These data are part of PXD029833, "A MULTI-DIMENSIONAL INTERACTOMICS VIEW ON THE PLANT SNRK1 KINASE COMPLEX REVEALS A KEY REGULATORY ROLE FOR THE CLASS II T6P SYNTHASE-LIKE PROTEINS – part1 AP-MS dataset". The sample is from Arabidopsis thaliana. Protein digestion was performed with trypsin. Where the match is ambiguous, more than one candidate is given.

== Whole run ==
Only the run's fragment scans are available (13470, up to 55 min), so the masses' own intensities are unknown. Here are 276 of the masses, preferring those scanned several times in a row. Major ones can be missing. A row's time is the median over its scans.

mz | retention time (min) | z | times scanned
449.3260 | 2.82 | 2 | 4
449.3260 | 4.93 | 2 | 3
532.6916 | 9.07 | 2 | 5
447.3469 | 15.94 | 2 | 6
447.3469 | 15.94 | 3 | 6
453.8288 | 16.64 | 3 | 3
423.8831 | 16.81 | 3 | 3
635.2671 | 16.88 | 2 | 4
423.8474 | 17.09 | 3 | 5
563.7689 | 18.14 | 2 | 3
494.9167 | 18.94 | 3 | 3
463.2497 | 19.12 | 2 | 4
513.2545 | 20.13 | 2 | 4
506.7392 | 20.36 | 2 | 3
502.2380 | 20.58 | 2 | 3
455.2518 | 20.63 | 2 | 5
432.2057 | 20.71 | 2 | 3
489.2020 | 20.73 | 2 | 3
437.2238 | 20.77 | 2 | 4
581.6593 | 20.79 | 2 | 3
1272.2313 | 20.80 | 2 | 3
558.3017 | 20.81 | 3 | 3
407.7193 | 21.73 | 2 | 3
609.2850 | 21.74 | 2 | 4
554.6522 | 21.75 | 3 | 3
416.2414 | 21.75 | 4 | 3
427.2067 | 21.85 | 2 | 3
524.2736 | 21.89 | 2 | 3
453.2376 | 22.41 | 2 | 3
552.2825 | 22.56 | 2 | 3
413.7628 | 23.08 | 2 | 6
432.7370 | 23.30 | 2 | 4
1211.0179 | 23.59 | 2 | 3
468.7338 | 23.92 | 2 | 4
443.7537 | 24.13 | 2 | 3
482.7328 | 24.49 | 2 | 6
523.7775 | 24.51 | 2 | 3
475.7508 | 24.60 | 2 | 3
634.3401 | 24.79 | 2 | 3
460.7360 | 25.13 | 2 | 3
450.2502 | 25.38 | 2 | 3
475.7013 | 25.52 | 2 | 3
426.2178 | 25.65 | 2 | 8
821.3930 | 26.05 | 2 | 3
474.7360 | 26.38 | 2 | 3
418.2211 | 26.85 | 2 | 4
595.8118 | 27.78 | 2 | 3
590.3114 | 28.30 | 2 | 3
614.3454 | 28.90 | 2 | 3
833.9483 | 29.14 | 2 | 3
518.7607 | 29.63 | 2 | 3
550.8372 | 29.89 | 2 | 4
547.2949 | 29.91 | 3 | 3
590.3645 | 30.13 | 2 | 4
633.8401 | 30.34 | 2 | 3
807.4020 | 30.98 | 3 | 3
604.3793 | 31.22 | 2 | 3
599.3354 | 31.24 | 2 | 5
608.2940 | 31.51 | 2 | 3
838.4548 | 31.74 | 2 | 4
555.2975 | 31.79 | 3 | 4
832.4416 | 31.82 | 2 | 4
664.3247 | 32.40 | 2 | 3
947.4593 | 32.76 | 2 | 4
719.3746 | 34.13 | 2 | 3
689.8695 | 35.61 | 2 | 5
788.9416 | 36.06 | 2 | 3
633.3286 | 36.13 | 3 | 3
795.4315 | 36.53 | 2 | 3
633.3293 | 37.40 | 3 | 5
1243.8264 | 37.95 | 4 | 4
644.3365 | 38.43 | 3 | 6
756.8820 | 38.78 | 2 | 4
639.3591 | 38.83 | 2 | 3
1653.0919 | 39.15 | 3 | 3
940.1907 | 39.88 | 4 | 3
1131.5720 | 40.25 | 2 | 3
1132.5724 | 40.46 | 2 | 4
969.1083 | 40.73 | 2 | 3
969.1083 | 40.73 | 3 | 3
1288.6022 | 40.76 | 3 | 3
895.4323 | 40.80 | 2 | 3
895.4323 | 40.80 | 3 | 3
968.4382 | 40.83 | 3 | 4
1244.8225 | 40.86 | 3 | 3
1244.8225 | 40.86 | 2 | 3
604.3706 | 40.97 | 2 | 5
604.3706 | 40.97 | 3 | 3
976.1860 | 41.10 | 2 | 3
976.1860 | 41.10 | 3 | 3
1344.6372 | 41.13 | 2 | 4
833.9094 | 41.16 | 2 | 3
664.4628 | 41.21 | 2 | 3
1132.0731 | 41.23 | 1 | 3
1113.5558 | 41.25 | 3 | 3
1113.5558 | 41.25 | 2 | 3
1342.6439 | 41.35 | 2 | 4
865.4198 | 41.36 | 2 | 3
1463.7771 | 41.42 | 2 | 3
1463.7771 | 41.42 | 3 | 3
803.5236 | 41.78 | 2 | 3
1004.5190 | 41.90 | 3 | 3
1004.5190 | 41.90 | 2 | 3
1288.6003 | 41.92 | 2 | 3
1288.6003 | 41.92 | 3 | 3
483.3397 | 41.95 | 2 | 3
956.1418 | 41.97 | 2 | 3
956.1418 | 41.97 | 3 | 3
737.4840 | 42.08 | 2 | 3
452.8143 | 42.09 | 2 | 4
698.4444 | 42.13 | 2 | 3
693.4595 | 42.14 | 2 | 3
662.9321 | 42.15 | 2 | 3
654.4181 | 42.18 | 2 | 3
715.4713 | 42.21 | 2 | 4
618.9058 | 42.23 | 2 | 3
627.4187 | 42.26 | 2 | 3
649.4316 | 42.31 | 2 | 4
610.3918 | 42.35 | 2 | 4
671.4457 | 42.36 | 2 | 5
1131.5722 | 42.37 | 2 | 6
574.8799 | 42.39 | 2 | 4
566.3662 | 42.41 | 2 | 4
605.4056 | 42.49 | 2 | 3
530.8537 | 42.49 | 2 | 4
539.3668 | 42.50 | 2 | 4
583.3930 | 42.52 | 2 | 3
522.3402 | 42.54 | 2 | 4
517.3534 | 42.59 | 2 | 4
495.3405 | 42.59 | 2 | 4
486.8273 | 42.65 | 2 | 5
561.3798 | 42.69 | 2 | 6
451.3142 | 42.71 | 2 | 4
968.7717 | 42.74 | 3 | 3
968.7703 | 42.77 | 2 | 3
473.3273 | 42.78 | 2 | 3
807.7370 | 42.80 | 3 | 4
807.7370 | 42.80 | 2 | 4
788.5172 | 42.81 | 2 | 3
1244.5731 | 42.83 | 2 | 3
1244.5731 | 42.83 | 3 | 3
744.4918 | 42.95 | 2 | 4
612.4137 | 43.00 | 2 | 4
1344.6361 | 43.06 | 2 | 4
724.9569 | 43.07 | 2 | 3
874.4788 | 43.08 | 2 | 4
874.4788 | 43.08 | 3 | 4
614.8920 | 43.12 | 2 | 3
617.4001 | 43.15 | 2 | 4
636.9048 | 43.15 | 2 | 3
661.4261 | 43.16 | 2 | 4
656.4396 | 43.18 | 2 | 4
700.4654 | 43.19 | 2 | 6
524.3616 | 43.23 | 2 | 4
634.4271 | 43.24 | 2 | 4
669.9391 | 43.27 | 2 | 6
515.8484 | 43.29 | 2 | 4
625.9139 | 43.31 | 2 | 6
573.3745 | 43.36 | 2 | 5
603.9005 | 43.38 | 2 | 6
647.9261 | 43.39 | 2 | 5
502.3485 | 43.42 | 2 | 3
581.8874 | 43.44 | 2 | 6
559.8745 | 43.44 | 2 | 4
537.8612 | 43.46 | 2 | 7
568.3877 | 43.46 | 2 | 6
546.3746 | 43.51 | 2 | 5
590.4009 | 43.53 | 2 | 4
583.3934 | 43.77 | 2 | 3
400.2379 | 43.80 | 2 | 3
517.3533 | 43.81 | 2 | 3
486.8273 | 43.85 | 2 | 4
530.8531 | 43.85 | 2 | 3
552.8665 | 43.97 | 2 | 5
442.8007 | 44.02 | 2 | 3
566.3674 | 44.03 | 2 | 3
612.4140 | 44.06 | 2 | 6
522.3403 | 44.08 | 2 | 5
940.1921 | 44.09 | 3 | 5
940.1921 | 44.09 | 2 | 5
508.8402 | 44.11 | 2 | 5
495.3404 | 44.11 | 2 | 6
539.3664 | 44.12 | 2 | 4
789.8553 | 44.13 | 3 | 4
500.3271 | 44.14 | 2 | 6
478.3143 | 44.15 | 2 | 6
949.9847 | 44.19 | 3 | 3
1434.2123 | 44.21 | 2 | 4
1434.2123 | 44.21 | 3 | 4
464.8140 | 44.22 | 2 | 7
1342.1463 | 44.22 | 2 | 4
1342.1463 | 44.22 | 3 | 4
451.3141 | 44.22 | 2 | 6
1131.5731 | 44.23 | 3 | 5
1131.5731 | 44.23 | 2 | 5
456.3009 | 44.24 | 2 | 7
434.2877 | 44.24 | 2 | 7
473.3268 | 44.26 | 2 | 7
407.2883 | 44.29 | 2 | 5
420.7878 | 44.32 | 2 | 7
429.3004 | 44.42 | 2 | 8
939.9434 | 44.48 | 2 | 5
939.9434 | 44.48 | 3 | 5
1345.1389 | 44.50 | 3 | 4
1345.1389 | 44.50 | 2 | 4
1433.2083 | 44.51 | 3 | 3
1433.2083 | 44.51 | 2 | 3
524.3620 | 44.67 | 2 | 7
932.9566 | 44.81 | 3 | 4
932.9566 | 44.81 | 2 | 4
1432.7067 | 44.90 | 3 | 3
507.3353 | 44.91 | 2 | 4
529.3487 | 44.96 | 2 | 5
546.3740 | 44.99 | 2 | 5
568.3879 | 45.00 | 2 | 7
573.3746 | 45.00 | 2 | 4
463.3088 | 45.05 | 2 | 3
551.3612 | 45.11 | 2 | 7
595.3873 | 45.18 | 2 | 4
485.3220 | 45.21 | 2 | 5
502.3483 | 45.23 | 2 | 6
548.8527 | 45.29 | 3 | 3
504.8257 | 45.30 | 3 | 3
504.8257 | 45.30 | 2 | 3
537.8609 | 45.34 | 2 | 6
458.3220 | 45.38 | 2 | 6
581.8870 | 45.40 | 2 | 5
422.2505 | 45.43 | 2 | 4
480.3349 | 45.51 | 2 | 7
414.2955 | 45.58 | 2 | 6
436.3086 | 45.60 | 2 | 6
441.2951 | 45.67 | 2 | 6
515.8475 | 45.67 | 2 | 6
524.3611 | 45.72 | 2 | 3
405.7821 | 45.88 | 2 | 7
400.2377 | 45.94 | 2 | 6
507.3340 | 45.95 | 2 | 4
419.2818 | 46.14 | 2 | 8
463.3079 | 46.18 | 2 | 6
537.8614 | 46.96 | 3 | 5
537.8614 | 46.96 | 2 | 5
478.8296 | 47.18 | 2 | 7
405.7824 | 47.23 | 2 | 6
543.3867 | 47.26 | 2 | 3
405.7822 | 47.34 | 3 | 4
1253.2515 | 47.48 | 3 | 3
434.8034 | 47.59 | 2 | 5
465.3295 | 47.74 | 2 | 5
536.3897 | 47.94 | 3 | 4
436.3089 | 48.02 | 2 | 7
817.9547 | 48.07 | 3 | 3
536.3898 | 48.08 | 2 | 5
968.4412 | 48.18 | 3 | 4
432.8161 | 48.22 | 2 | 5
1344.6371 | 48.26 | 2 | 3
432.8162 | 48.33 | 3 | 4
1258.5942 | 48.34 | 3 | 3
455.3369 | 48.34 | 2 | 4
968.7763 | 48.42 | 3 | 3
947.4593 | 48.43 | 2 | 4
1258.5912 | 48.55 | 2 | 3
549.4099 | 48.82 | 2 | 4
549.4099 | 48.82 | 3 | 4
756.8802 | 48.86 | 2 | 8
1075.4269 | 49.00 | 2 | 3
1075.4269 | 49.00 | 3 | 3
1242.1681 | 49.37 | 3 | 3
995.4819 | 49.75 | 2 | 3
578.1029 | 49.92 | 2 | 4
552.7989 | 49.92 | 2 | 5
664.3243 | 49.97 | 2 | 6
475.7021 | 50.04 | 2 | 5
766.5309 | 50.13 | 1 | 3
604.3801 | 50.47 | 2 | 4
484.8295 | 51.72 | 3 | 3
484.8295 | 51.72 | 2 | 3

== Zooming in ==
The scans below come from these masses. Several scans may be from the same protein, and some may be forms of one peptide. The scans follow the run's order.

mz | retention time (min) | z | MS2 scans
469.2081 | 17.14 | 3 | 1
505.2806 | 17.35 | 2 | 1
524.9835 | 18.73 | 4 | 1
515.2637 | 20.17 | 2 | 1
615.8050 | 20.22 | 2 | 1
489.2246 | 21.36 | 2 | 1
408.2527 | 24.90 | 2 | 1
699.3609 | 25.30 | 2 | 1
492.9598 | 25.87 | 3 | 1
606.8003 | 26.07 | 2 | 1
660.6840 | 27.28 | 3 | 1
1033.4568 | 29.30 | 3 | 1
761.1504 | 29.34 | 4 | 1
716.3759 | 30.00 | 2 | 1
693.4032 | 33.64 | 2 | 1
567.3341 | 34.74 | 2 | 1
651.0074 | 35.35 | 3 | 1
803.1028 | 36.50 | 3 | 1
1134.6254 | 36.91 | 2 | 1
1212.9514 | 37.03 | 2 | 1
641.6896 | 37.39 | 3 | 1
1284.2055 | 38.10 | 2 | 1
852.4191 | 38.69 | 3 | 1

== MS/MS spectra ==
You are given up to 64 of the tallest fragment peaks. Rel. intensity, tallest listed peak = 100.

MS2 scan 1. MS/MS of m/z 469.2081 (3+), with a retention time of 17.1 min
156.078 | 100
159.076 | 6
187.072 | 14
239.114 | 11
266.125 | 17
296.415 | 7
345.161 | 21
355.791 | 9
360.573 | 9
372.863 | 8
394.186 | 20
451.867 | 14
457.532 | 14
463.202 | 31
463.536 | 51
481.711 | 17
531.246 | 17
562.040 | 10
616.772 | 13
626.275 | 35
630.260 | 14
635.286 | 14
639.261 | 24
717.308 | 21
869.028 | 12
Ion assignments: 156.078 is y1, 463.536 is precursor-NH3+++, 463.202 is precursor-H2O+++, 639.261 is y12++, 717.308 is b7, 345.161 is y6++, 394.186 is y3, 481.711 is y9++, 531.246 is y4, 266.125 is y4++, 187.072 is int(GE), 630.260 is y12-H2O++, 616.772 is b12-H2O++, 239.114 is int(TH), 159.076 is int(TG)
Candidate peptides: {"KGEETGDGTHTHH": "firm, 99%"}

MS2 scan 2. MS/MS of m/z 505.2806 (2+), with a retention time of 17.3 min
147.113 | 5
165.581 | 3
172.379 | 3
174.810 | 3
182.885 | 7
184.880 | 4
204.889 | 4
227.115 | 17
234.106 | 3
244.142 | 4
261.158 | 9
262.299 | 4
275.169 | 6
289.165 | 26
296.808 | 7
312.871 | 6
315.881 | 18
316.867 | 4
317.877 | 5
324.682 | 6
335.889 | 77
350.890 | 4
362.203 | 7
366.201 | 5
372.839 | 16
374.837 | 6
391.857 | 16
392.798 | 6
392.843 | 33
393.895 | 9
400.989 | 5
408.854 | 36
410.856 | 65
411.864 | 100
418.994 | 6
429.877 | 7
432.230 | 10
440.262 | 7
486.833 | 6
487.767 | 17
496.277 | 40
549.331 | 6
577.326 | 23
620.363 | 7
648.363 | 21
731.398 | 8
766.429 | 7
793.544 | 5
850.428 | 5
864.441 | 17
Ion assignments: 496.277 is precursor-H2O++, 289.165 is b5++, 577.326 is b5, 648.363 is b6, 227.115 is b2-NH3, 432.230 is b8++, 261.158 is y2, 731.398 is b7-H2O, 766.429 is y7, 620.363 is a6, 362.203 is y3, 440.262 is b4, 324.682 is b6++, 549.331 is a5, 147.113 is y1, 366.201 is b7-H2O++, 244.142 is b2
Candidate peptides: {"SRPVHATNK": "firm, 98%"}

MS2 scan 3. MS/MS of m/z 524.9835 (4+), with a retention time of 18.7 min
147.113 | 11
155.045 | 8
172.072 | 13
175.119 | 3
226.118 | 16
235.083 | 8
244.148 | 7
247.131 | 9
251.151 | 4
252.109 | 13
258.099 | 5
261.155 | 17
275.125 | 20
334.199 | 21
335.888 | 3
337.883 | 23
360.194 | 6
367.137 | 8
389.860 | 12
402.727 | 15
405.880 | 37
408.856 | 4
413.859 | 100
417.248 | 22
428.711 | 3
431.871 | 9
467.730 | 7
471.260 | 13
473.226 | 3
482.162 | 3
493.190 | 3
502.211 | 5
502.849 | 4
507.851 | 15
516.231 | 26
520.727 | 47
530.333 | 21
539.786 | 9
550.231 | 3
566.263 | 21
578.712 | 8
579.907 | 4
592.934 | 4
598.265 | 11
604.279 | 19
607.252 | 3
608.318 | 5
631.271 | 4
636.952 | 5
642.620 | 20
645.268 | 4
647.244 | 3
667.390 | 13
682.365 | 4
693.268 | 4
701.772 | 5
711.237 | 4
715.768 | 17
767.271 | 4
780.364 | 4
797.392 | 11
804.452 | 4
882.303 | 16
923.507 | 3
Ion assignments: 520.727 is precursor-NH3++++, 405.880 is y10+++, 417.248 is y4, 334.199 is y6++, 530.333 is y5, 566.263 is y14+++, 275.125 is int(HH), 642.620 is y16+++, 604.279 is y15+++, 715.768 is b12++, 261.155 is y2, 882.303 is b8, 402.727 is y7++, 252.109 is int(NH), 172.072 is b2, 667.390 is y6, 471.260 is y8++, 147.113 is y1, 247.131 is int(HH-CO), 539.786 is y9++, 578.712 is b10++, 367.137 is int(DNH), 155.045 is b2-NH3, 360.194 is y9+++, 608.318 is y10++, 804.452 is y7, 767.271 is b7, 780.364 is y13++, 251.151 is int(HL), 579.907 is b15+++, 647.244 is b11++, 482.162 is int(HNN(+0.98)D)
Candidate peptides: {"GNDNHNN(+0.98)DHHHHHLGVNK": "tentative, 45%", "GNDNHN(+0.98)NDHHHHHLGVNK": "tentative, 45%", "GNDN(+0.98)HNNDHHHHHLGVNK": "speculative, 5%"}

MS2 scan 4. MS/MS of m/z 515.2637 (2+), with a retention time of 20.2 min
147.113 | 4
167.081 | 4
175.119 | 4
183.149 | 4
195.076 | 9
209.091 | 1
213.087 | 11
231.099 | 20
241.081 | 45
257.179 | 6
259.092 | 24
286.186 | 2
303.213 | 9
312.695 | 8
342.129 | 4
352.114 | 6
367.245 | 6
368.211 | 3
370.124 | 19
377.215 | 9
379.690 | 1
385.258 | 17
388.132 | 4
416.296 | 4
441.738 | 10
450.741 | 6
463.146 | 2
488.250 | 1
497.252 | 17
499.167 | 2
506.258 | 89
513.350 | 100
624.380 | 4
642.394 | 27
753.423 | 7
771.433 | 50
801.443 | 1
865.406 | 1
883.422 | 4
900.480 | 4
Ion assignments: 513.350 is y4, 506.258 is precursor-H2O++, 771.433 is y6, 241.081 is b2-H2O, 642.394 is y5, 259.092 is b2, 231.099 is a2, 370.124 is b3-H2O, 441.738 is y7-H2O++, 303.213 is y2, 377.215 is y6-H2O++, 312.695 is y5-H2O++, 753.423 is y6-H2O, 367.245 is int(PIR), 450.741 is y7++, 257.179 is y4++, 624.380 is y5-H2O, 900.480 is y7, 388.132 is b3, 883.422 is b7, 416.296 is y3, 147.113 is y1, 286.186 is y2-NH3, 499.167 is b4-H2O, 865.406 is b7-H2O
Candidate peptides: {"EEEEPIRK": "firm, 99%"}

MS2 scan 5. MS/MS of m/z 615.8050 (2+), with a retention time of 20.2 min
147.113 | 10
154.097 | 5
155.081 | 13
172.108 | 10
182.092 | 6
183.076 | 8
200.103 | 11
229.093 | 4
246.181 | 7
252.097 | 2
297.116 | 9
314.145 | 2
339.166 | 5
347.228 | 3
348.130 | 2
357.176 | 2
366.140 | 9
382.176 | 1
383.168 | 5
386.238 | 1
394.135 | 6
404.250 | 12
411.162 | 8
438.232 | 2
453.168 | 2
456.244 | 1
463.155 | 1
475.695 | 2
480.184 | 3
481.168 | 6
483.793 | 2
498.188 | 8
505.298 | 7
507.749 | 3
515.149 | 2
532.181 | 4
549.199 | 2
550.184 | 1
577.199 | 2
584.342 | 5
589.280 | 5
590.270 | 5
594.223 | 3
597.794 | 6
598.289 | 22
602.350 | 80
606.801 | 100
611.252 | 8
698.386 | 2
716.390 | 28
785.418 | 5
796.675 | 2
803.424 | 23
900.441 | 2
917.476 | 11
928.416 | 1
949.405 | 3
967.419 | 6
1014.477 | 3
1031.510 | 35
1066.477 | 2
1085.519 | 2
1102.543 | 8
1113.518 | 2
Ion assignments: 606.801 is precursor-H2O++, 602.350 is y6, 1031.510 is y10, 716.390 is y7, 803.424 is y8, 404.250 is y4, 200.103 is b2, 917.476 is y9, 172.108 is a2, 147.113 is y1, 297.116 is b3-NH3, 183.076 is b2-NH3, 498.188 is b5-NH3, 1102.543 is y11, 611.252 is b6-H2O, 411.162 is b4-NH3, 505.298 is y5, 246.181 is y2, 967.419 is b10-H2O, 182.092 is b2-H2O, 785.418 is y8-H2O, 584.342 is y6-H2O, 229.093 is int(NN), 507.749 is y10-NH3++, 1014.477 is y10-NH3, 347.228 is y3, 357.176 is int(PTGT), 1085.519 is y11-NH3, 698.386 is y7-H2O, 314.145 is b3, 900.441 is y9-NH3, 386.238 is y4-H2O, 456.244 is int(PTGTV)
Candidate peptides: {"QANNSNPTGTVK": "firm, 99%"}

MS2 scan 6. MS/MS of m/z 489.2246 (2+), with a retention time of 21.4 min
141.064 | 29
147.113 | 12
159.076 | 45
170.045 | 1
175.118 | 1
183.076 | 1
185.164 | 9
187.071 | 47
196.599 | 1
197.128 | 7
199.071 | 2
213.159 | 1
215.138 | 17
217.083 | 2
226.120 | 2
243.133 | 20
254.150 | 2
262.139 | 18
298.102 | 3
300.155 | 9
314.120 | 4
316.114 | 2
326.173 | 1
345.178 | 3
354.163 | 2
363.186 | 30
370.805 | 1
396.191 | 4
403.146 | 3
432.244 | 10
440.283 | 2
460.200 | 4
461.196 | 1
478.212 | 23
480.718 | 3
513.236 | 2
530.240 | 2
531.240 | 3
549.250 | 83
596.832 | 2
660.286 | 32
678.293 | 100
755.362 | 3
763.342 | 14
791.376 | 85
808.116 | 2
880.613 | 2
Ion assignments: 678.293 is y6, 791.376 is y7, 549.250 is y5, 187.071 is b2, 159.076 is a2, 660.286 is y6-H2O, 363.186 is y3, 478.212 is y4, 243.133 is int(EL), 262.139 is y2, 215.138 is int(EL-CO), 147.113 is y1, 300.155 is b3, 396.191 is y7++, 460.200 is y4-H2O, 298.102 is int(EAD-H2O), 531.240 is y5-H2O, 403.146 is int(ADTD), 345.178 is y3-H2O, 217.083 is int(DT), 316.114 is int(EAD), 199.071 is int(DT-H2O)
Candidate peptides: {"GELEADTDK": "firm, 99%"}

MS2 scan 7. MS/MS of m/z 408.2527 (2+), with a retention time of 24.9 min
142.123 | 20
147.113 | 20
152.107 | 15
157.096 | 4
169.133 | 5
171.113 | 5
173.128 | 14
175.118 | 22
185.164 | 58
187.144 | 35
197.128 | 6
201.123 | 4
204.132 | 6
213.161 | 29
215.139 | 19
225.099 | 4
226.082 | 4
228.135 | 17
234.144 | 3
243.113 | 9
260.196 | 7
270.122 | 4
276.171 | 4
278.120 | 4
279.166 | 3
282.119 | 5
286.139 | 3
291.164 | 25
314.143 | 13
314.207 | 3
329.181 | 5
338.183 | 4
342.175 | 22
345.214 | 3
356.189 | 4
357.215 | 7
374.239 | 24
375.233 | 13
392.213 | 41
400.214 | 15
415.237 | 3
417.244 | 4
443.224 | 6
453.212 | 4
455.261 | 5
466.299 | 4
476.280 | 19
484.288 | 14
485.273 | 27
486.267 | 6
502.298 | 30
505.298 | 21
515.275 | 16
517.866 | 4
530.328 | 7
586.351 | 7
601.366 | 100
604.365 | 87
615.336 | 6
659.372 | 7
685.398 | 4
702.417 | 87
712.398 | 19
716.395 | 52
Ion assignments: 601.366 is y5, 702.417 is y6, 187.144 is a2, 502.298 is y4, 485.273 is y4-NH3, 374.239 is y3, 342.175 is int(VQN), 147.113 is y1, 215.139 is b2, 484.288 is y4-H2O, 260.196 is y2, 357.215 is y3-NH3, 197.128 is b2-H2O, 443.224 is int(TVQN), 455.261 is int(VQNL), 329.181 is int(TVQ), 314.207 is b3
Candidate peptides: {"LTVQNLK": "good, 95%"}

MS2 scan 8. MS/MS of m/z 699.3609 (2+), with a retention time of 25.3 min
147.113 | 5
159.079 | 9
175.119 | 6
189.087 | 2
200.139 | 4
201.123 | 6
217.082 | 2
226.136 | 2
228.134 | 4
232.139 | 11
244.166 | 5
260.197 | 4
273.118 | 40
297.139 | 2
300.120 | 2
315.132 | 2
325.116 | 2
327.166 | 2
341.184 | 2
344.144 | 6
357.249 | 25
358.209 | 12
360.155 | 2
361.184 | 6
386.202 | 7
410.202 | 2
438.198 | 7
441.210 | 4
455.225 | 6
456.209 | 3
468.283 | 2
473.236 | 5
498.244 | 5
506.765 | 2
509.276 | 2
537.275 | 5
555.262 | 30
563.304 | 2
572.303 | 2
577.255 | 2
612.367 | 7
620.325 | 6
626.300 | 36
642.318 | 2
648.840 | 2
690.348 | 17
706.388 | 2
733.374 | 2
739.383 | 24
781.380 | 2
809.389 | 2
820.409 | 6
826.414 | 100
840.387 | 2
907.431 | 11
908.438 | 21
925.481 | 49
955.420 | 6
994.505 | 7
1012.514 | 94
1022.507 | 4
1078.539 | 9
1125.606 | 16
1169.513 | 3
Ion assignments: 826.414 is y8, 1012.514 is y10, 925.481 is y9, 273.118 is b3, 626.300 is y6, 555.262 is y5, 739.383 is y7, 690.348 is precursor-H2O++, 1125.606 is y11, 358.209 is a4, 232.139 is y2, 159.079 is b2, 994.505 is y10-H2O, 386.202 is b4, 455.225 is b5-H2O, 201.123 is int(LS), 175.119 is y1, 361.184 is y3, 620.325 is y12++, 473.236 is b5, 498.244 is y4, 228.134 is int(NL), 200.139 is int(NL-CO), 456.209 is b5-NH3, 809.389 is y8-NH3, 572.303 is b6, 642.318 is b7-NH3, 648.840 is y13++, 563.304 is y11++, 506.765 is y10++
Candidate peptides: {"TGNLSVSLAGHEGR": "firm, 99%"}

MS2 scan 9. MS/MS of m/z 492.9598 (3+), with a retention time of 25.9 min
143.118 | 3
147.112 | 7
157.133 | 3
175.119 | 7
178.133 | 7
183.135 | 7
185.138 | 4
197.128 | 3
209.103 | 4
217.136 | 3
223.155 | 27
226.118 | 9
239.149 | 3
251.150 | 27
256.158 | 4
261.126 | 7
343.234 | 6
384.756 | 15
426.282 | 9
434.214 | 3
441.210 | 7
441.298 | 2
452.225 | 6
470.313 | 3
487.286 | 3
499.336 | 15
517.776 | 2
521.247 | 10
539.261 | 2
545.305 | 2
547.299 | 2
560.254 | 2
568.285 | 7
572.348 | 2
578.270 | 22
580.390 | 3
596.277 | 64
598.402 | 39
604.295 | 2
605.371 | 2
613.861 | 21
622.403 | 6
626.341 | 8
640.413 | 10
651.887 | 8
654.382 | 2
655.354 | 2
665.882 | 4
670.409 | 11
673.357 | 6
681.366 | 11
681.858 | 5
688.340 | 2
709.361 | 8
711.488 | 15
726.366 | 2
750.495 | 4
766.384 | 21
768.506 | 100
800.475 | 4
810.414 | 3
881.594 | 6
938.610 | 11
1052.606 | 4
Ion assignments: 768.506 is y7, 596.277 is b7, 598.402 is y5, 251.150 is b2, 223.155 is a2, 578.270 is b7-H2O, 613.861 is y13++, 766.384 is b9, 711.488 is y6, 499.336 is y4, 384.756 is y7++, 670.409 is y14++, 938.610 is y9, 681.366 is a8, 521.247 is b6-H2O, 426.282 is int(GLVR), 709.361 is b8, 568.285 is a7, 147.112 is y1, 261.126 is b6-H2O++, 343.234 is y3, 881.594 is y8, 452.225 is b5, 665.882 is b14++, 434.214 is b5-H2O, 197.128 is int(PV), 487.286 is precursor-NH3+++, 539.261 is b6, 441.298 is y8++
Candidate peptides: {"HLGSGSGLGLVRPVK": "firm, 99%"}

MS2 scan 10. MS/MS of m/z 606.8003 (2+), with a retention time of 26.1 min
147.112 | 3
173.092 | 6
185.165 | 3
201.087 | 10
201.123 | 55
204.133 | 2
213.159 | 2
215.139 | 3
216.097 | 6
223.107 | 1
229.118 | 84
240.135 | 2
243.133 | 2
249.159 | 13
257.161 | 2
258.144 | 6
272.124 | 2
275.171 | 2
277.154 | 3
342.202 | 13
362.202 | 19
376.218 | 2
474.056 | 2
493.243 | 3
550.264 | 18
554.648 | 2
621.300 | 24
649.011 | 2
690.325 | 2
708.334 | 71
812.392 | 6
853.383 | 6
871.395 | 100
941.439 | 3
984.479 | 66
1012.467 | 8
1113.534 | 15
Ion assignments: none made
Candidate peptides: no reliable match

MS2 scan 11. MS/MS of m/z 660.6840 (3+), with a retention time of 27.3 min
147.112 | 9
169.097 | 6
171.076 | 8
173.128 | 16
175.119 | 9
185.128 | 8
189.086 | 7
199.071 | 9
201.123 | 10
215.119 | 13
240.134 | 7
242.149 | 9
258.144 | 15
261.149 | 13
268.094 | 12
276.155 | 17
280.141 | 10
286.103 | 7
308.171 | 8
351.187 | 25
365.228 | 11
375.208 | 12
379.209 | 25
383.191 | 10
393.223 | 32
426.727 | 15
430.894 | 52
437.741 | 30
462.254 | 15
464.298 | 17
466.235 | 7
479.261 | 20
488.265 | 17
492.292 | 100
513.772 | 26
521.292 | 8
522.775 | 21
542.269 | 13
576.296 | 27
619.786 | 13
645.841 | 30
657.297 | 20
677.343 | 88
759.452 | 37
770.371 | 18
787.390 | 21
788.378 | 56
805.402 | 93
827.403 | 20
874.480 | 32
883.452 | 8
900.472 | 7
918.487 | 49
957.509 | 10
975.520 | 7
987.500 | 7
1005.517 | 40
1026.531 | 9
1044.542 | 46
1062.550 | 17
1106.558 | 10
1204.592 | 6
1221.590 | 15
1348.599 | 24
Ion assignments: 492.292 is b5, 805.402 is y7, 677.343 is y6, 788.378 is y7-NH3, 918.487 is y8, 1044.542 is b11-H2O, 1005.517 is y9, 759.452 is b8, 393.223 is b4, 874.480 is b9, 437.741 is b9++, 576.296 is y5, 379.209 is int(AAHV), 522.775 is b11-H2O++, 787.390 is y7-H2O, 479.261 is b10-H2O++, 488.265 is b10++, 1062.550 is b11, 464.298 is a5, 276.155 is y2, 173.128 is int(SL-CO), 462.254 is y4, 1221.590 is y11, 258.144 is y2-H2O, 375.208 is b4-H2O, 365.228 is a4, 957.509 is b10-H2O, 201.123 is int(SL), 383.191 is int(PAVD), 280.141 is y5-NH3++, 1106.558 is y10, 147.112 is y1, 242.149 is int(LQ), 171.076 is int(TS-H2O), 185.128 is b2, 308.171 is int(AHV), 189.086 is int(TS), 975.520 is b10, 900.472 is y8-H2O, 987.500 is y9-H2O, 169.097 is int(PA)
Candidate peptides: {"IAAHVPAVDTSLQTNSVEK": "firm, 99%"}

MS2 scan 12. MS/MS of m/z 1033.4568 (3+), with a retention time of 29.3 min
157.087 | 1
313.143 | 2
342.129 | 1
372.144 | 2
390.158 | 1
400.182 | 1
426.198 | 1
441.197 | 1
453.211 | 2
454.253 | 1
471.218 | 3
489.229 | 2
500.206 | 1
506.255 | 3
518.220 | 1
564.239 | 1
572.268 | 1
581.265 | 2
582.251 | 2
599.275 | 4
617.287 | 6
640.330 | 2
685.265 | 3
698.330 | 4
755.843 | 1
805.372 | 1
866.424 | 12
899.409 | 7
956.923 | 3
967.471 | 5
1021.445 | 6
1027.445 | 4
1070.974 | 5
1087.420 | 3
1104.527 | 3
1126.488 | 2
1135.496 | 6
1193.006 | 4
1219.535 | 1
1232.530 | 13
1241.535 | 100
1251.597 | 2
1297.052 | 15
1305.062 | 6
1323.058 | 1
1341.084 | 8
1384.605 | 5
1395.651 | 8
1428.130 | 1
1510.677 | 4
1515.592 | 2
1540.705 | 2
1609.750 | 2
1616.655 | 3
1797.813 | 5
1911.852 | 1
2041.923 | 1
Ion assignments: 1241.535 is y22++, 1297.052 is y23-NH3++, 1232.530 is y22-H2O++, 866.424 is y7, 1341.084 is y24++, 1395.651 is y12, 899.409 is y16++, 1021.445 is y18++, 617.287 is b7, 1135.496 is y20++, 1797.813 is y16, 967.471 is y8, 1070.974 is y19++, 1384.605 is y25++, 599.275 is b7-H2O, 1027.445 is precursor-H2O+++, 1510.677 is y13, 1193.006 is y21++, 698.330 is y12++, 1104.527 is y9, 956.923 is y17++, 685.265 is int(PDEVED), 471.218 is b6-H2O, 1609.750 is y14, 1126.488 is y20-H2O++, 640.330 is y5, 489.229 is b6, 1251.597 is y10, 755.843 is y13++, 441.197 is int(PDEV), 805.372 is y14++, 454.253 is y4, 400.182 is b5-H2O, 342.129 is int(PDE), 1323.058 is b25++
Candidate peptides: {"VGSSSAQPDEVEDGMVDGSFHTPEWHAAR": "firm, 99%"}

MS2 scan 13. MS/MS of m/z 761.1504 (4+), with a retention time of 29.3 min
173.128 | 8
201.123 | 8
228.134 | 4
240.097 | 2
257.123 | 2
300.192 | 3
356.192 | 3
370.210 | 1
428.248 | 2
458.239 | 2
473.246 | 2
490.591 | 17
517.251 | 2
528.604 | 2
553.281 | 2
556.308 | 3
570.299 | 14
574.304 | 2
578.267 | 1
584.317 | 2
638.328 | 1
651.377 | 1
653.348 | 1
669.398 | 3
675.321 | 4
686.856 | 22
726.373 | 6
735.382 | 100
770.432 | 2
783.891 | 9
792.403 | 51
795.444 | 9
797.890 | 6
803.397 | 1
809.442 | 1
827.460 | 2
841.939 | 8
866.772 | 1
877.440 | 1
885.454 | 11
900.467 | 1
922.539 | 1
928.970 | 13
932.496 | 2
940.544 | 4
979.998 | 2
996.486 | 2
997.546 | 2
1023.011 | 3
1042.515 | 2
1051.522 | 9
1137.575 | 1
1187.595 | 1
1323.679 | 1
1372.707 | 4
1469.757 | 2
Ion assignments: 735.382 is y13++, 792.403 is y14++, 686.856 is y12++, 490.591 is y13+++, 570.299 is y5, 928.970 is y17++, 885.454 is y16++, 795.444 is y7, 783.891 is y14-NH3++, 1051.522 is y20++, 841.939 is y15++, 201.123 is b2, 173.128 is a2, 726.373 is y13-H2O++, 1372.707 is y12, 940.544 is b9, 228.134 is int(VQ), 675.321 is int(PPQTNH), 556.308 is b5, 669.398 is b6, 300.192 is b3, 1023.011 is y19++, 356.192 is int(VQQ), 1042.515 is y20-H2O++, 458.239 is y12+++, 770.432 is b7, 827.460 is b8, 1469.757 is y13, 257.123 is int(QQ), 932.496 is y8, 428.248 is b4, 473.246 is y4, 528.604 is y14+++, 574.304 is y10++, 638.328 is y11++, 922.539 is b9-H2O, 578.267 is int(PQTNH), 809.442 is b8-H2O, 370.210 is int(QQL), 651.377 is b6-H2O
Candidate peptides: {"SIVQQLTGLGSTSSVNPPQTNHPKPPNSR": "firm, 99%"}

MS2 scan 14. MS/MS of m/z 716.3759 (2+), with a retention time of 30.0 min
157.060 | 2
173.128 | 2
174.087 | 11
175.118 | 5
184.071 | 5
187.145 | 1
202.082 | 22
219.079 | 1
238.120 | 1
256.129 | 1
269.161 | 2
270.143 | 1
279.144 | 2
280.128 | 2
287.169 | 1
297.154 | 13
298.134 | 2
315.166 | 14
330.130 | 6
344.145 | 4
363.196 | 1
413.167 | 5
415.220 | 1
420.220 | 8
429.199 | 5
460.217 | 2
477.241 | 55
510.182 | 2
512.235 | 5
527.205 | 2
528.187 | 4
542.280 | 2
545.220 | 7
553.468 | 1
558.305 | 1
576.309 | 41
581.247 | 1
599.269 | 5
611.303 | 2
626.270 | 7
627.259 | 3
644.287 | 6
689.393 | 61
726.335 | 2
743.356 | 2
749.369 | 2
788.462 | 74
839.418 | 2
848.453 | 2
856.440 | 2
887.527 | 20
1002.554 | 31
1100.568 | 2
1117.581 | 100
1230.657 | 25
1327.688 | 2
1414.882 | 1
Ion assignments: 1117.581 is y11, 788.462 is y8, 689.393 is y7, 477.241 is y5, 576.309 is y6, 1002.554 is y10, 1230.657 is y12, 202.082 is b2, 887.527 is y9, 315.166 is b3, 297.154 is b3-H2O, 174.087 is a2, 420.220 is y4, 545.220 is b5, 626.270 is b6-H2O, 644.287 is b6, 330.130 is int(DDV), 184.071 is b2-H2O, 429.199 is int(DDVV), 175.118 is y1, 413.167 is b4-NH3, 344.145 is int(IDD), 528.187 is b5-NH3, 627.259 is b6-NH3, 743.356 is b7, 527.205 is b5-H2O, 856.440 is b8, 726.335 is b7-NH3, 460.217 is y5-NH3, 839.418 is b8-NH3, 287.169 is a3, 363.196 is y3
Candidate peptides: {"NSIDDVVLVGGSTR": "firm, 99%"}

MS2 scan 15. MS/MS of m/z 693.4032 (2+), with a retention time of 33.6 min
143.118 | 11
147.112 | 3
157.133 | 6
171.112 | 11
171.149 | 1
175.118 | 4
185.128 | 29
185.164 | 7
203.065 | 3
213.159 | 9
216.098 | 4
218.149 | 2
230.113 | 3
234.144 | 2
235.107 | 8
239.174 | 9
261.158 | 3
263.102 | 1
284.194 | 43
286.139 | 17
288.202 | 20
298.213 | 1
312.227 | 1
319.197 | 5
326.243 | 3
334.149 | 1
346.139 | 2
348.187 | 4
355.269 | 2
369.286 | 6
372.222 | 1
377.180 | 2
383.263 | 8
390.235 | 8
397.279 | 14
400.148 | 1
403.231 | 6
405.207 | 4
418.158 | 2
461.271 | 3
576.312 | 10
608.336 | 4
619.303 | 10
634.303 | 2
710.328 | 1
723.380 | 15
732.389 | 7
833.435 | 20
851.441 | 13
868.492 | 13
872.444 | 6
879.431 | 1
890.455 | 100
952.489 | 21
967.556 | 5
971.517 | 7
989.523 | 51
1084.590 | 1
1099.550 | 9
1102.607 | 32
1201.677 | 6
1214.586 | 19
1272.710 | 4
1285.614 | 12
Ion assignments: 890.455 is y8, 989.523 is y9, 284.194 is b3, 1102.607 is y10, 185.128 is b2, 833.435 is y7, 288.202 is y2, 397.279 is b4, 171.112 is int(AV), 143.118 is int(AV-CO), 619.303 is y5, 213.159 is int(VL), 383.263 is int(AVLV), 971.517 is y9-H2O, 185.164 is int(VL-CO), 732.389 is y6, 872.444 is y8-H2O, 1201.677 is y11, 157.133 is a2, 369.286 is a4, 403.231 is y3, 175.118 is y1, 1272.710 is y12, 312.227 is int(VLV), 1084.590 is y10-H2O
Candidate peptides: {"IAVLVGTITDDLR": "firm, 99%"}

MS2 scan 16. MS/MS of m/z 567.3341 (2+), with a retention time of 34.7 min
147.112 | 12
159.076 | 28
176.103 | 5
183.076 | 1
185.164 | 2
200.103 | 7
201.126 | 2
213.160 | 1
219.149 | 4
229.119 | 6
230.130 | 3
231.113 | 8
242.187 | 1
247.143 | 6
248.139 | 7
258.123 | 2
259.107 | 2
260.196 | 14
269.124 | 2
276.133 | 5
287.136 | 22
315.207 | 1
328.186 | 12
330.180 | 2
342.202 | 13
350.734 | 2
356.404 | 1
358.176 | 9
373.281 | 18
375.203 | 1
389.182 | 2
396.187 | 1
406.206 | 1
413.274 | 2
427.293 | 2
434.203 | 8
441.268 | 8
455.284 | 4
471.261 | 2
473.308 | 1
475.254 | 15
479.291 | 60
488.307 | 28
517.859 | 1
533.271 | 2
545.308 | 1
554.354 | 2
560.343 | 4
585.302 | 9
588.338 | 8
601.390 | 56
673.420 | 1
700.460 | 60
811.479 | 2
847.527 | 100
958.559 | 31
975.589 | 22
Ion assignments: 847.527 is y7, 479.291 is y8-H2O++, 700.460 is y6, 601.390 is y5, 958.559 is y8-NH3, 488.307 is y4, 159.076 is b2, 975.589 is y8, 287.136 is b3, 373.281 is y3, 475.254 is int(FVLD), 260.196 is y2, 342.202 is int(LDL), 328.186 is int(VLD), 147.112 is y1, 441.268 is int(VLDL), 434.203 is b4, 200.103 is int(AQ), 248.139 is int(QF-CO), 229.119 is int(LD), 247.143 is int(FV), 276.133 is int(QF), 455.284 is int(LDLL), 219.149 is int(FV-CO), 533.271 is b5, 350.734 is y6++, 269.124 is b3-H2O, 185.164 is int(VL-CO), 375.203 is int(QFV), 213.160 is int(VL), 242.187 is y2-H2O, 406.206 is a4
Candidate peptides: {"SAQFVLDLLK": "firm, 99%"}

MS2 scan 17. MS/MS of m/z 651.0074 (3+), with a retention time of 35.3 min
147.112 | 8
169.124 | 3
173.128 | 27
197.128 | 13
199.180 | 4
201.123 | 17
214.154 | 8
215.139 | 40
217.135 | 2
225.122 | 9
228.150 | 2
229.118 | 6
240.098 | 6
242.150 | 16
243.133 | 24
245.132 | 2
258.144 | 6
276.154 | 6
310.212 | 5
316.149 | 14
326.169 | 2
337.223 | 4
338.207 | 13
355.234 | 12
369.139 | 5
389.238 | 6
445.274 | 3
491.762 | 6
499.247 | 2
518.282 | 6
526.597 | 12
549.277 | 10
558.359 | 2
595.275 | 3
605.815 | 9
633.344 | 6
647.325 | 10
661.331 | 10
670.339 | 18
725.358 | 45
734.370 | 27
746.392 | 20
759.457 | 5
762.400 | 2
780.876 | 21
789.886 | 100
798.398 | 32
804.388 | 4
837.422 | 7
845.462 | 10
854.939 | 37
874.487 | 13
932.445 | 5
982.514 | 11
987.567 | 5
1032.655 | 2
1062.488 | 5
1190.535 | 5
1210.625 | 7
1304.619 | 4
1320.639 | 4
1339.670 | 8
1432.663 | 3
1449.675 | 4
Ion assignments: 789.886 is y13-NH3++, 725.358 is y12-H2O++, 215.139 is a2, 854.939 is y14++, 798.398 is y13++, 734.370 is y12++, 243.133 is b2, 746.392 is y6, 670.339 is y11++, 242.150 is int(IQ), 338.207 is b3-H2O, 355.234 is int(LIQ), 982.514 is y8, 549.277 is y9++, 647.325 is y5, 845.462 is y7, 661.331 is y11-H2O++, 225.122 is b2-H2O, 605.815 is y10++, 147.112 is y1, 1339.670 is y11, 214.154 is int(IQ-CO), 837.422 is b7-NH3, 1210.625 is y10, 276.154 is y2, 491.762 is y8++, 389.238 is y3, 258.144 is y2-H2O, 518.282 is y4, 229.118 is int(LD), 499.247 is int(IQQE)
Candidate peptides: {"ELIQQELDHVVEELEK": "firm, 99%"}
Likely co-fragmented peptide: SLDLDSIIAEVK, charge 2, m/z 651.86; its peaks: 201.123 is b2, 316.149 is b3, 759.457 is y7, 874.487 is y8, 987.567 is y9

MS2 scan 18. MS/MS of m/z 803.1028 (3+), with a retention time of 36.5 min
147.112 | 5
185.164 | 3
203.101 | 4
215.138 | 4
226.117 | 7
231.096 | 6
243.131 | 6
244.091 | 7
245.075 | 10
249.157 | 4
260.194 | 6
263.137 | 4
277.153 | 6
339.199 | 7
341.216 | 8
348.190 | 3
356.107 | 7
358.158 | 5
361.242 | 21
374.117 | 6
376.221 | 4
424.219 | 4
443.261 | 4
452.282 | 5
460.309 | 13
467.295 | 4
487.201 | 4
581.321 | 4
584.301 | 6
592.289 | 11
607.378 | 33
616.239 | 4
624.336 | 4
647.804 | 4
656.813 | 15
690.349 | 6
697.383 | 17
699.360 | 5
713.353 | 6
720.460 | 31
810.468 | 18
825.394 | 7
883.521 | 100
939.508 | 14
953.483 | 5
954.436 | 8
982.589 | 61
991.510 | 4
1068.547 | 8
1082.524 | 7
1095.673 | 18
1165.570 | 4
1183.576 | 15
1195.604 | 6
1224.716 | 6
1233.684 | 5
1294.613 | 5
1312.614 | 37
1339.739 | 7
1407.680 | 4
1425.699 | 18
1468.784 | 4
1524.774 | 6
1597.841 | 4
Ion assignments: 883.521 is y7, 982.589 is y8, 1312.614 is b11, 607.378 is y5, 720.460 is y6, 361.242 is y3, 1425.699 is b12, 1095.673 is y9, 810.468 is b7, 697.383 is b6, 1183.576 is b10, 656.813 is b11++, 939.508 is b8, 460.309 is y4, 592.289 is b10++, 245.075 is int(ED), 1068.547 is b9, 1339.739 is y11, 356.107 is int(EED-H2O), 339.199 is int(PQL), 226.117 is int(PQ), 231.096 is b2, 260.194 is y2, 1224.716 is y10, 1524.774 is b13, 374.117 is int(EED), 713.353 is b12++, 243.131 is int(LE), 277.153 is int(YL), 584.301 is b5, 1294.613 is b11-H2O, 147.112 is y1, 358.158 is int(DEL), 452.282 is int(PQLL), 203.101 is a2, 1468.784 is y12, 376.221 is int(LVY), 249.157 is int(YL-CO), 424.219 is int(YLF), 647.804 is b11-H2O++, 263.137 is int(VY), 1165.570 is b10-H2O, 581.321 is int(PQLLE), 467.295 is int(KPQL), 215.138 is int(TL), 1407.680 is b12-H2O, 487.201 is int(LEED), 348.190 is int(FVT)
Candidate peptides: {"TEKPQLLEEDELVYLFVTLK": "firm, 99%"}

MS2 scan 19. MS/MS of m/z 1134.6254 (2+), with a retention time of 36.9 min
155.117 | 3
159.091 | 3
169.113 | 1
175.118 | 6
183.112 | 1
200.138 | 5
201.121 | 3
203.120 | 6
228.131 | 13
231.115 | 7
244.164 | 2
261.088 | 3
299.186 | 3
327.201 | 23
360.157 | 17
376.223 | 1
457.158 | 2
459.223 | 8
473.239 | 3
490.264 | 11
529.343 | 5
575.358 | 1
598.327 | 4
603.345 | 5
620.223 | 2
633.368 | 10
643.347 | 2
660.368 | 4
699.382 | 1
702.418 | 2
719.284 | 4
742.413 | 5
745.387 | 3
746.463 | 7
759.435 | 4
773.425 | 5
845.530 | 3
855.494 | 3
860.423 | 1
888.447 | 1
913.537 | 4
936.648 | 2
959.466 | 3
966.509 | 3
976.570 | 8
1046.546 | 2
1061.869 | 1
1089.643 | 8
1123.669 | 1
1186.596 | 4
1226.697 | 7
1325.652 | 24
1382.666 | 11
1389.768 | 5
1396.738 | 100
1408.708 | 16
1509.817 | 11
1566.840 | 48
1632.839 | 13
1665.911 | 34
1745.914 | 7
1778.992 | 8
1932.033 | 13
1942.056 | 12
Ion assignments: 1396.738 is y12, 1566.840 is y14, 1665.911 is y15, 327.201 is b3, 228.131 is b2, 1942.056 is y17, 1509.817 is y13, 490.264 is b4, 1778.992 is y16, 175.118 is y1, 603.345 is b5, 200.138 is a2, 529.343 is y4, 742.413 is b7-NH3, 1186.596 is y10, 759.435 is b7, 473.239 is b4-NH3, 855.494 is b8-NH3, 959.466 is y8, 702.418 is b6, 376.223 is int(LVY), 888.447 is y7
Candidate peptides: {"NLVYIVGLPLNLADEDLLQR": "good, 90%"}

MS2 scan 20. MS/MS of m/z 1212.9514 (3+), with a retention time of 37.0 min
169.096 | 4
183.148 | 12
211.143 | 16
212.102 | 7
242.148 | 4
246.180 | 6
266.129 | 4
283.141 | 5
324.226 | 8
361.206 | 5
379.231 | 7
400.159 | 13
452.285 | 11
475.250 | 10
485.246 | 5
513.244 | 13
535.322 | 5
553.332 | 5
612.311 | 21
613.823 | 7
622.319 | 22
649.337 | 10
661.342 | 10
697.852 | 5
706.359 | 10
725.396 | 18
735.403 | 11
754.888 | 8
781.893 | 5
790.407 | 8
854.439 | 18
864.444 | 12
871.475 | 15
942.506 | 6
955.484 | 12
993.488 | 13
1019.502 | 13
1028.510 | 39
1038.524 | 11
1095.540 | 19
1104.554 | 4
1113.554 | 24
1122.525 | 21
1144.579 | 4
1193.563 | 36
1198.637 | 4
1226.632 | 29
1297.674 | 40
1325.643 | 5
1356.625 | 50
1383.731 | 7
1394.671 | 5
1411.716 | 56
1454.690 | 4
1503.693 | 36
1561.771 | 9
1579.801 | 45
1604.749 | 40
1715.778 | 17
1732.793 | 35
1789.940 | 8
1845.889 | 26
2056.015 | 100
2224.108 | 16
Ion assignments: none made
Candidate peptides: unassigned

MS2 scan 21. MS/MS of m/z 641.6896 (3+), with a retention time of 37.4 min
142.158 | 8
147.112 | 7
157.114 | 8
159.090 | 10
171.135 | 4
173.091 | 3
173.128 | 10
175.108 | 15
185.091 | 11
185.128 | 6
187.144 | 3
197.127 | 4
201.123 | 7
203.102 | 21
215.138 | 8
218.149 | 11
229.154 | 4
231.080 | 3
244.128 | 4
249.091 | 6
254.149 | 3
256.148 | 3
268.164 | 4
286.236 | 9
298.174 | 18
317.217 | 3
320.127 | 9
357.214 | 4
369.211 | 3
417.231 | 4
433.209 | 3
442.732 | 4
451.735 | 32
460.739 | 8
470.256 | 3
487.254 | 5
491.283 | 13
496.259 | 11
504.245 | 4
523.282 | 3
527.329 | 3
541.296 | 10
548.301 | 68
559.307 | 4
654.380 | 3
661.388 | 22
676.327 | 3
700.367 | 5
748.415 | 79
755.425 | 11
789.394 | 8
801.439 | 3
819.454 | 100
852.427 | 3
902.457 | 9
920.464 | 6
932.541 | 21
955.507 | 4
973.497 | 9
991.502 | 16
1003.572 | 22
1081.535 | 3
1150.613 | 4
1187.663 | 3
Ion assignments: 819.454 is y9, 748.415 is y8, 548.301 is y6, 1003.572 is y11, 661.388 is y7, 203.102 is b2, 932.541 is y10, 298.174 is b3-H2O, 991.502 is b10, 175.108 is a2, 491.283 is y5, 185.091 is b2-H2O, 218.149 is y2, 755.425 is b8-H2O, 541.296 is b6-H2O, 973.497 is b10-H2O, 902.457 is b9-H2O, 320.127 is int(TM(+15.99)A), 215.138 is int(TL), 201.123 is y2-NH3, 147.112 is y1, 185.128 is int(AL), 920.464 is b9, 249.091 is int(TM(+15.99)), 1150.613 is y12, 559.307 is b6, 244.128 is int(TAA), 197.127 is int(TL-H2O), 417.231 is b4, 357.214 is int(LTAA), 173.091 is int(TA), 470.256 is b5-H2O, 317.217 is y3, 231.080 is int(TM(+15.99)-H2O), 1187.663 is y13-CH4SO, 801.439 is y9-H2O, 433.209 is int(ALTM(+15.99)), 654.380 is b7-H2O, 187.144 is int(TL-CO)
Candidate peptides: {"TTLTAALTM(+15.99)ALASIGSSVAK": "firm, 99%"}

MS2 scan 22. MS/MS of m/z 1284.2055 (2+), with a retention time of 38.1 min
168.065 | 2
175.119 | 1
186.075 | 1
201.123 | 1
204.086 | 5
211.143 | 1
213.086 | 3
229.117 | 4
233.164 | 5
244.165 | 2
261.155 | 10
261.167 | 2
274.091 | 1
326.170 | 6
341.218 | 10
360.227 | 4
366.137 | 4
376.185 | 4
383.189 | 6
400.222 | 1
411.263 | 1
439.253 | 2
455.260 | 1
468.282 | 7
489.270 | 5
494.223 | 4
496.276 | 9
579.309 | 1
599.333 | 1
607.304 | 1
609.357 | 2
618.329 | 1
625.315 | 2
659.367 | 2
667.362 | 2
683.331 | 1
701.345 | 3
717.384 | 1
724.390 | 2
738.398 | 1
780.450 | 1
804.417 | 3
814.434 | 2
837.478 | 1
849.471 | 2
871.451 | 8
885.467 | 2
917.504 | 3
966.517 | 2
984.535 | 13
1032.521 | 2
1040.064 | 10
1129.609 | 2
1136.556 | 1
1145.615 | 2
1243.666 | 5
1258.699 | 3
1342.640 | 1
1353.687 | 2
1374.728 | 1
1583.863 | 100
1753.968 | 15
Ion assignments: 1583.863 is y14, 1753.968 is y16, 984.535 is b9, 261.155 is b2, 341.218 is y3, 1040.064 is y19++, 496.276 is int(PDLGI), 871.451 is b8, 326.170 is int(VEP), 383.189 is int(PDLG), 233.164 is a2, 489.270 is b4, 376.185 is int(FVE), 229.117 is int(VE), 360.227 is b3, 917.504 is y8, 1258.699 is y11, 213.086 is int(PD), 701.345 is b6, 804.417 is y7, 814.434 is b7, 667.362 is int(PLDLLD), 244.165 is y2, 1032.521 is y9, 439.253 is int(IPLD), 966.517 is b9-H2O, 1145.615 is y10, 717.384 is y6, 201.123 is int(LS), 618.329 is y5, 211.143 is int(IP), 683.331 is b6-H2O, 455.260 is y4
Candidate peptides: {"IFVEPDLGIPLDLLDLSVYNPPK": "firm, 99%"}

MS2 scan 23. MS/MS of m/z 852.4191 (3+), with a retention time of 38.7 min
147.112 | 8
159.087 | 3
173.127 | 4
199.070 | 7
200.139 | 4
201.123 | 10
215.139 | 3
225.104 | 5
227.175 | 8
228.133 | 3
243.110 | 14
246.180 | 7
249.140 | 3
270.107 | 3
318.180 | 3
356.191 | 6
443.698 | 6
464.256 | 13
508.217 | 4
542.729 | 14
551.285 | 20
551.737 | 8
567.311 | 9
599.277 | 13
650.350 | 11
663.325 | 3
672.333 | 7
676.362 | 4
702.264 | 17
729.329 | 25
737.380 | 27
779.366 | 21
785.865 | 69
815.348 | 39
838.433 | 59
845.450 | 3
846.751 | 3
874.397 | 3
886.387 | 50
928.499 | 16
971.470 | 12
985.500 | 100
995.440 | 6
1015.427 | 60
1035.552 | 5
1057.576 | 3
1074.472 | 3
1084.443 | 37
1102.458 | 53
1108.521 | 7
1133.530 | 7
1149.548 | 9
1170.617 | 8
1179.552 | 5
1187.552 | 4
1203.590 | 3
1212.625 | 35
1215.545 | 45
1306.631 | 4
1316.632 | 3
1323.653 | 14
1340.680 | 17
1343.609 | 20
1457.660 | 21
Ion assignments: 985.500 is y9, 785.865 is b14++, 1015.427 is b9, 838.433 is y8, 1102.458 is b10, 886.387 is b8, 1215.545 is b11, 815.348 is b7, 1084.443 is b10-H2O, 1212.625 is y11, 737.380 is y7, 729.329 is b13++, 1457.660 is b13, 1343.609 is b12, 551.285 is y5, 1340.680 is y12, 702.264 is b6, 1323.653 is y12-NH3, 542.729 is b10-H2O++, 243.110 is int(QN), 464.256 is y4, 599.277 is b11-H2O++, 650.350 is y6, 201.123 is int(SL), 147.112 is y1, 551.737 is b10++, 246.180 is y2, 443.698 is b8++, 356.191 is int(LQN), 508.217 is b9++, 1187.552 is a11, 173.127 is int(SL-CO), 200.139 is int(NL-CO), 228.133 is int(NL), 1074.472 is a10
Candidate peptides: {"(+42.01)-ADSRDDLAESLQNLFTSVSSMVK": "good, 90%"}

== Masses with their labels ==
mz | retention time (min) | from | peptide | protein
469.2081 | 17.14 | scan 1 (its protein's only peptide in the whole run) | KGEETGDGTHTHH | At3g62790 (rests on one peptide)
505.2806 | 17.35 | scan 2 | SRPVHATNK | VIP2
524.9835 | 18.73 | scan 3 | GNDNHNN(+0.98)DHHHHHLGVNK (site uncertain) | VQ domain-containing protein (A0A178UU33)
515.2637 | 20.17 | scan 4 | EEEEPIRK | Ribosomal RNA-processing protein 17 (A0A654E8Y1)
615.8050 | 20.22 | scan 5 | QANNSNPTGTVK | AHL13
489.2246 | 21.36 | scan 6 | GELEADTDK | Uncharacterized protein (A0A654FJB8)
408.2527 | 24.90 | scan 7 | LTVQNLK | GBPL3
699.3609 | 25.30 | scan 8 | TGNLSVSLAGHEGR | AHL13
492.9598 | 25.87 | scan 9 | HLGSGSGLGLVRPVK | CSU1
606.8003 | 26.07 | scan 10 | unlabelled | -
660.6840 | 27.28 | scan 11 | IAAHVPAVDTSLQTNSVEK | EXA1
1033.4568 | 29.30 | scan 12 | VGSSSAQPDEVEDGMVDGSFHTPEWHAAR | Uncharacterized protein (A0A654FJB8)
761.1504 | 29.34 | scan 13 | SIVQQLTGLGSTSSVNPPQTNHPKPPNSR | VQ domain-containing protein (A0A178UU33)
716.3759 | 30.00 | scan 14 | NSIDDVVLVGGSTR | HSP70-3
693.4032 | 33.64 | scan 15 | IAVLVGTITDDLR | RPL18C (or a close relative)
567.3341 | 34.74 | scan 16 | SAQFVLDLLK | RPL17A (or a close relative)
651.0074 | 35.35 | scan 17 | ELIQQELDHVVEELEK | AK1
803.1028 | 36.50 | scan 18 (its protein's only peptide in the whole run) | TEKPQLLEEDELVYLFVTLK | Ribosomal protein L1p/L10e family (Q9LXT5) (rests on one peptide)
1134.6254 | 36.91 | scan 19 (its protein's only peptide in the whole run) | NLVYIVGLPLNLADEDLLQR | Uncharacterized protein (A0A654FD35) (rests on one peptide)
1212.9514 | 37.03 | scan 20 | unlabelled | -
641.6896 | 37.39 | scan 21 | TTLTAALTM(+15.99)ALASIGSSVAK | TUFA
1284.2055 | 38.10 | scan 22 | IFVEPDLGIPLDLLDLSVYNPPK | VIP2
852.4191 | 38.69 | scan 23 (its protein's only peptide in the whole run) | (+42.01)-ADSRDDLAESLQNLFTSVSSMVK | BLOS2 (rests on one peptide)

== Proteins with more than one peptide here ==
- Scans 2 and 22: 2 peptides of Protein PAF1 homolog (VIP2, F4HQA1). These scans cover residues 239-261 and 360-368 of its 589 residues.
- Scans 3 and 13: 2 peptides of VQ domain-containing protein (At5g46780, A0A178UU33). These scans cover residues 8-25 and 58-86 of its 237 residues.
- Scans 5 and 8: 2 peptides of AT-hook motif nuclear-localized protein 13 (AHL13, Q940I0). These scans cover residues 265-276 and 302-315 of its 439 residues.
- Scans 6 and 12: 2 peptides of Uncharacterized protein (AN1_LOCUS16360, A0A654FJB8). These scans cover residues 15-43 and 70-78 of its 186 residues.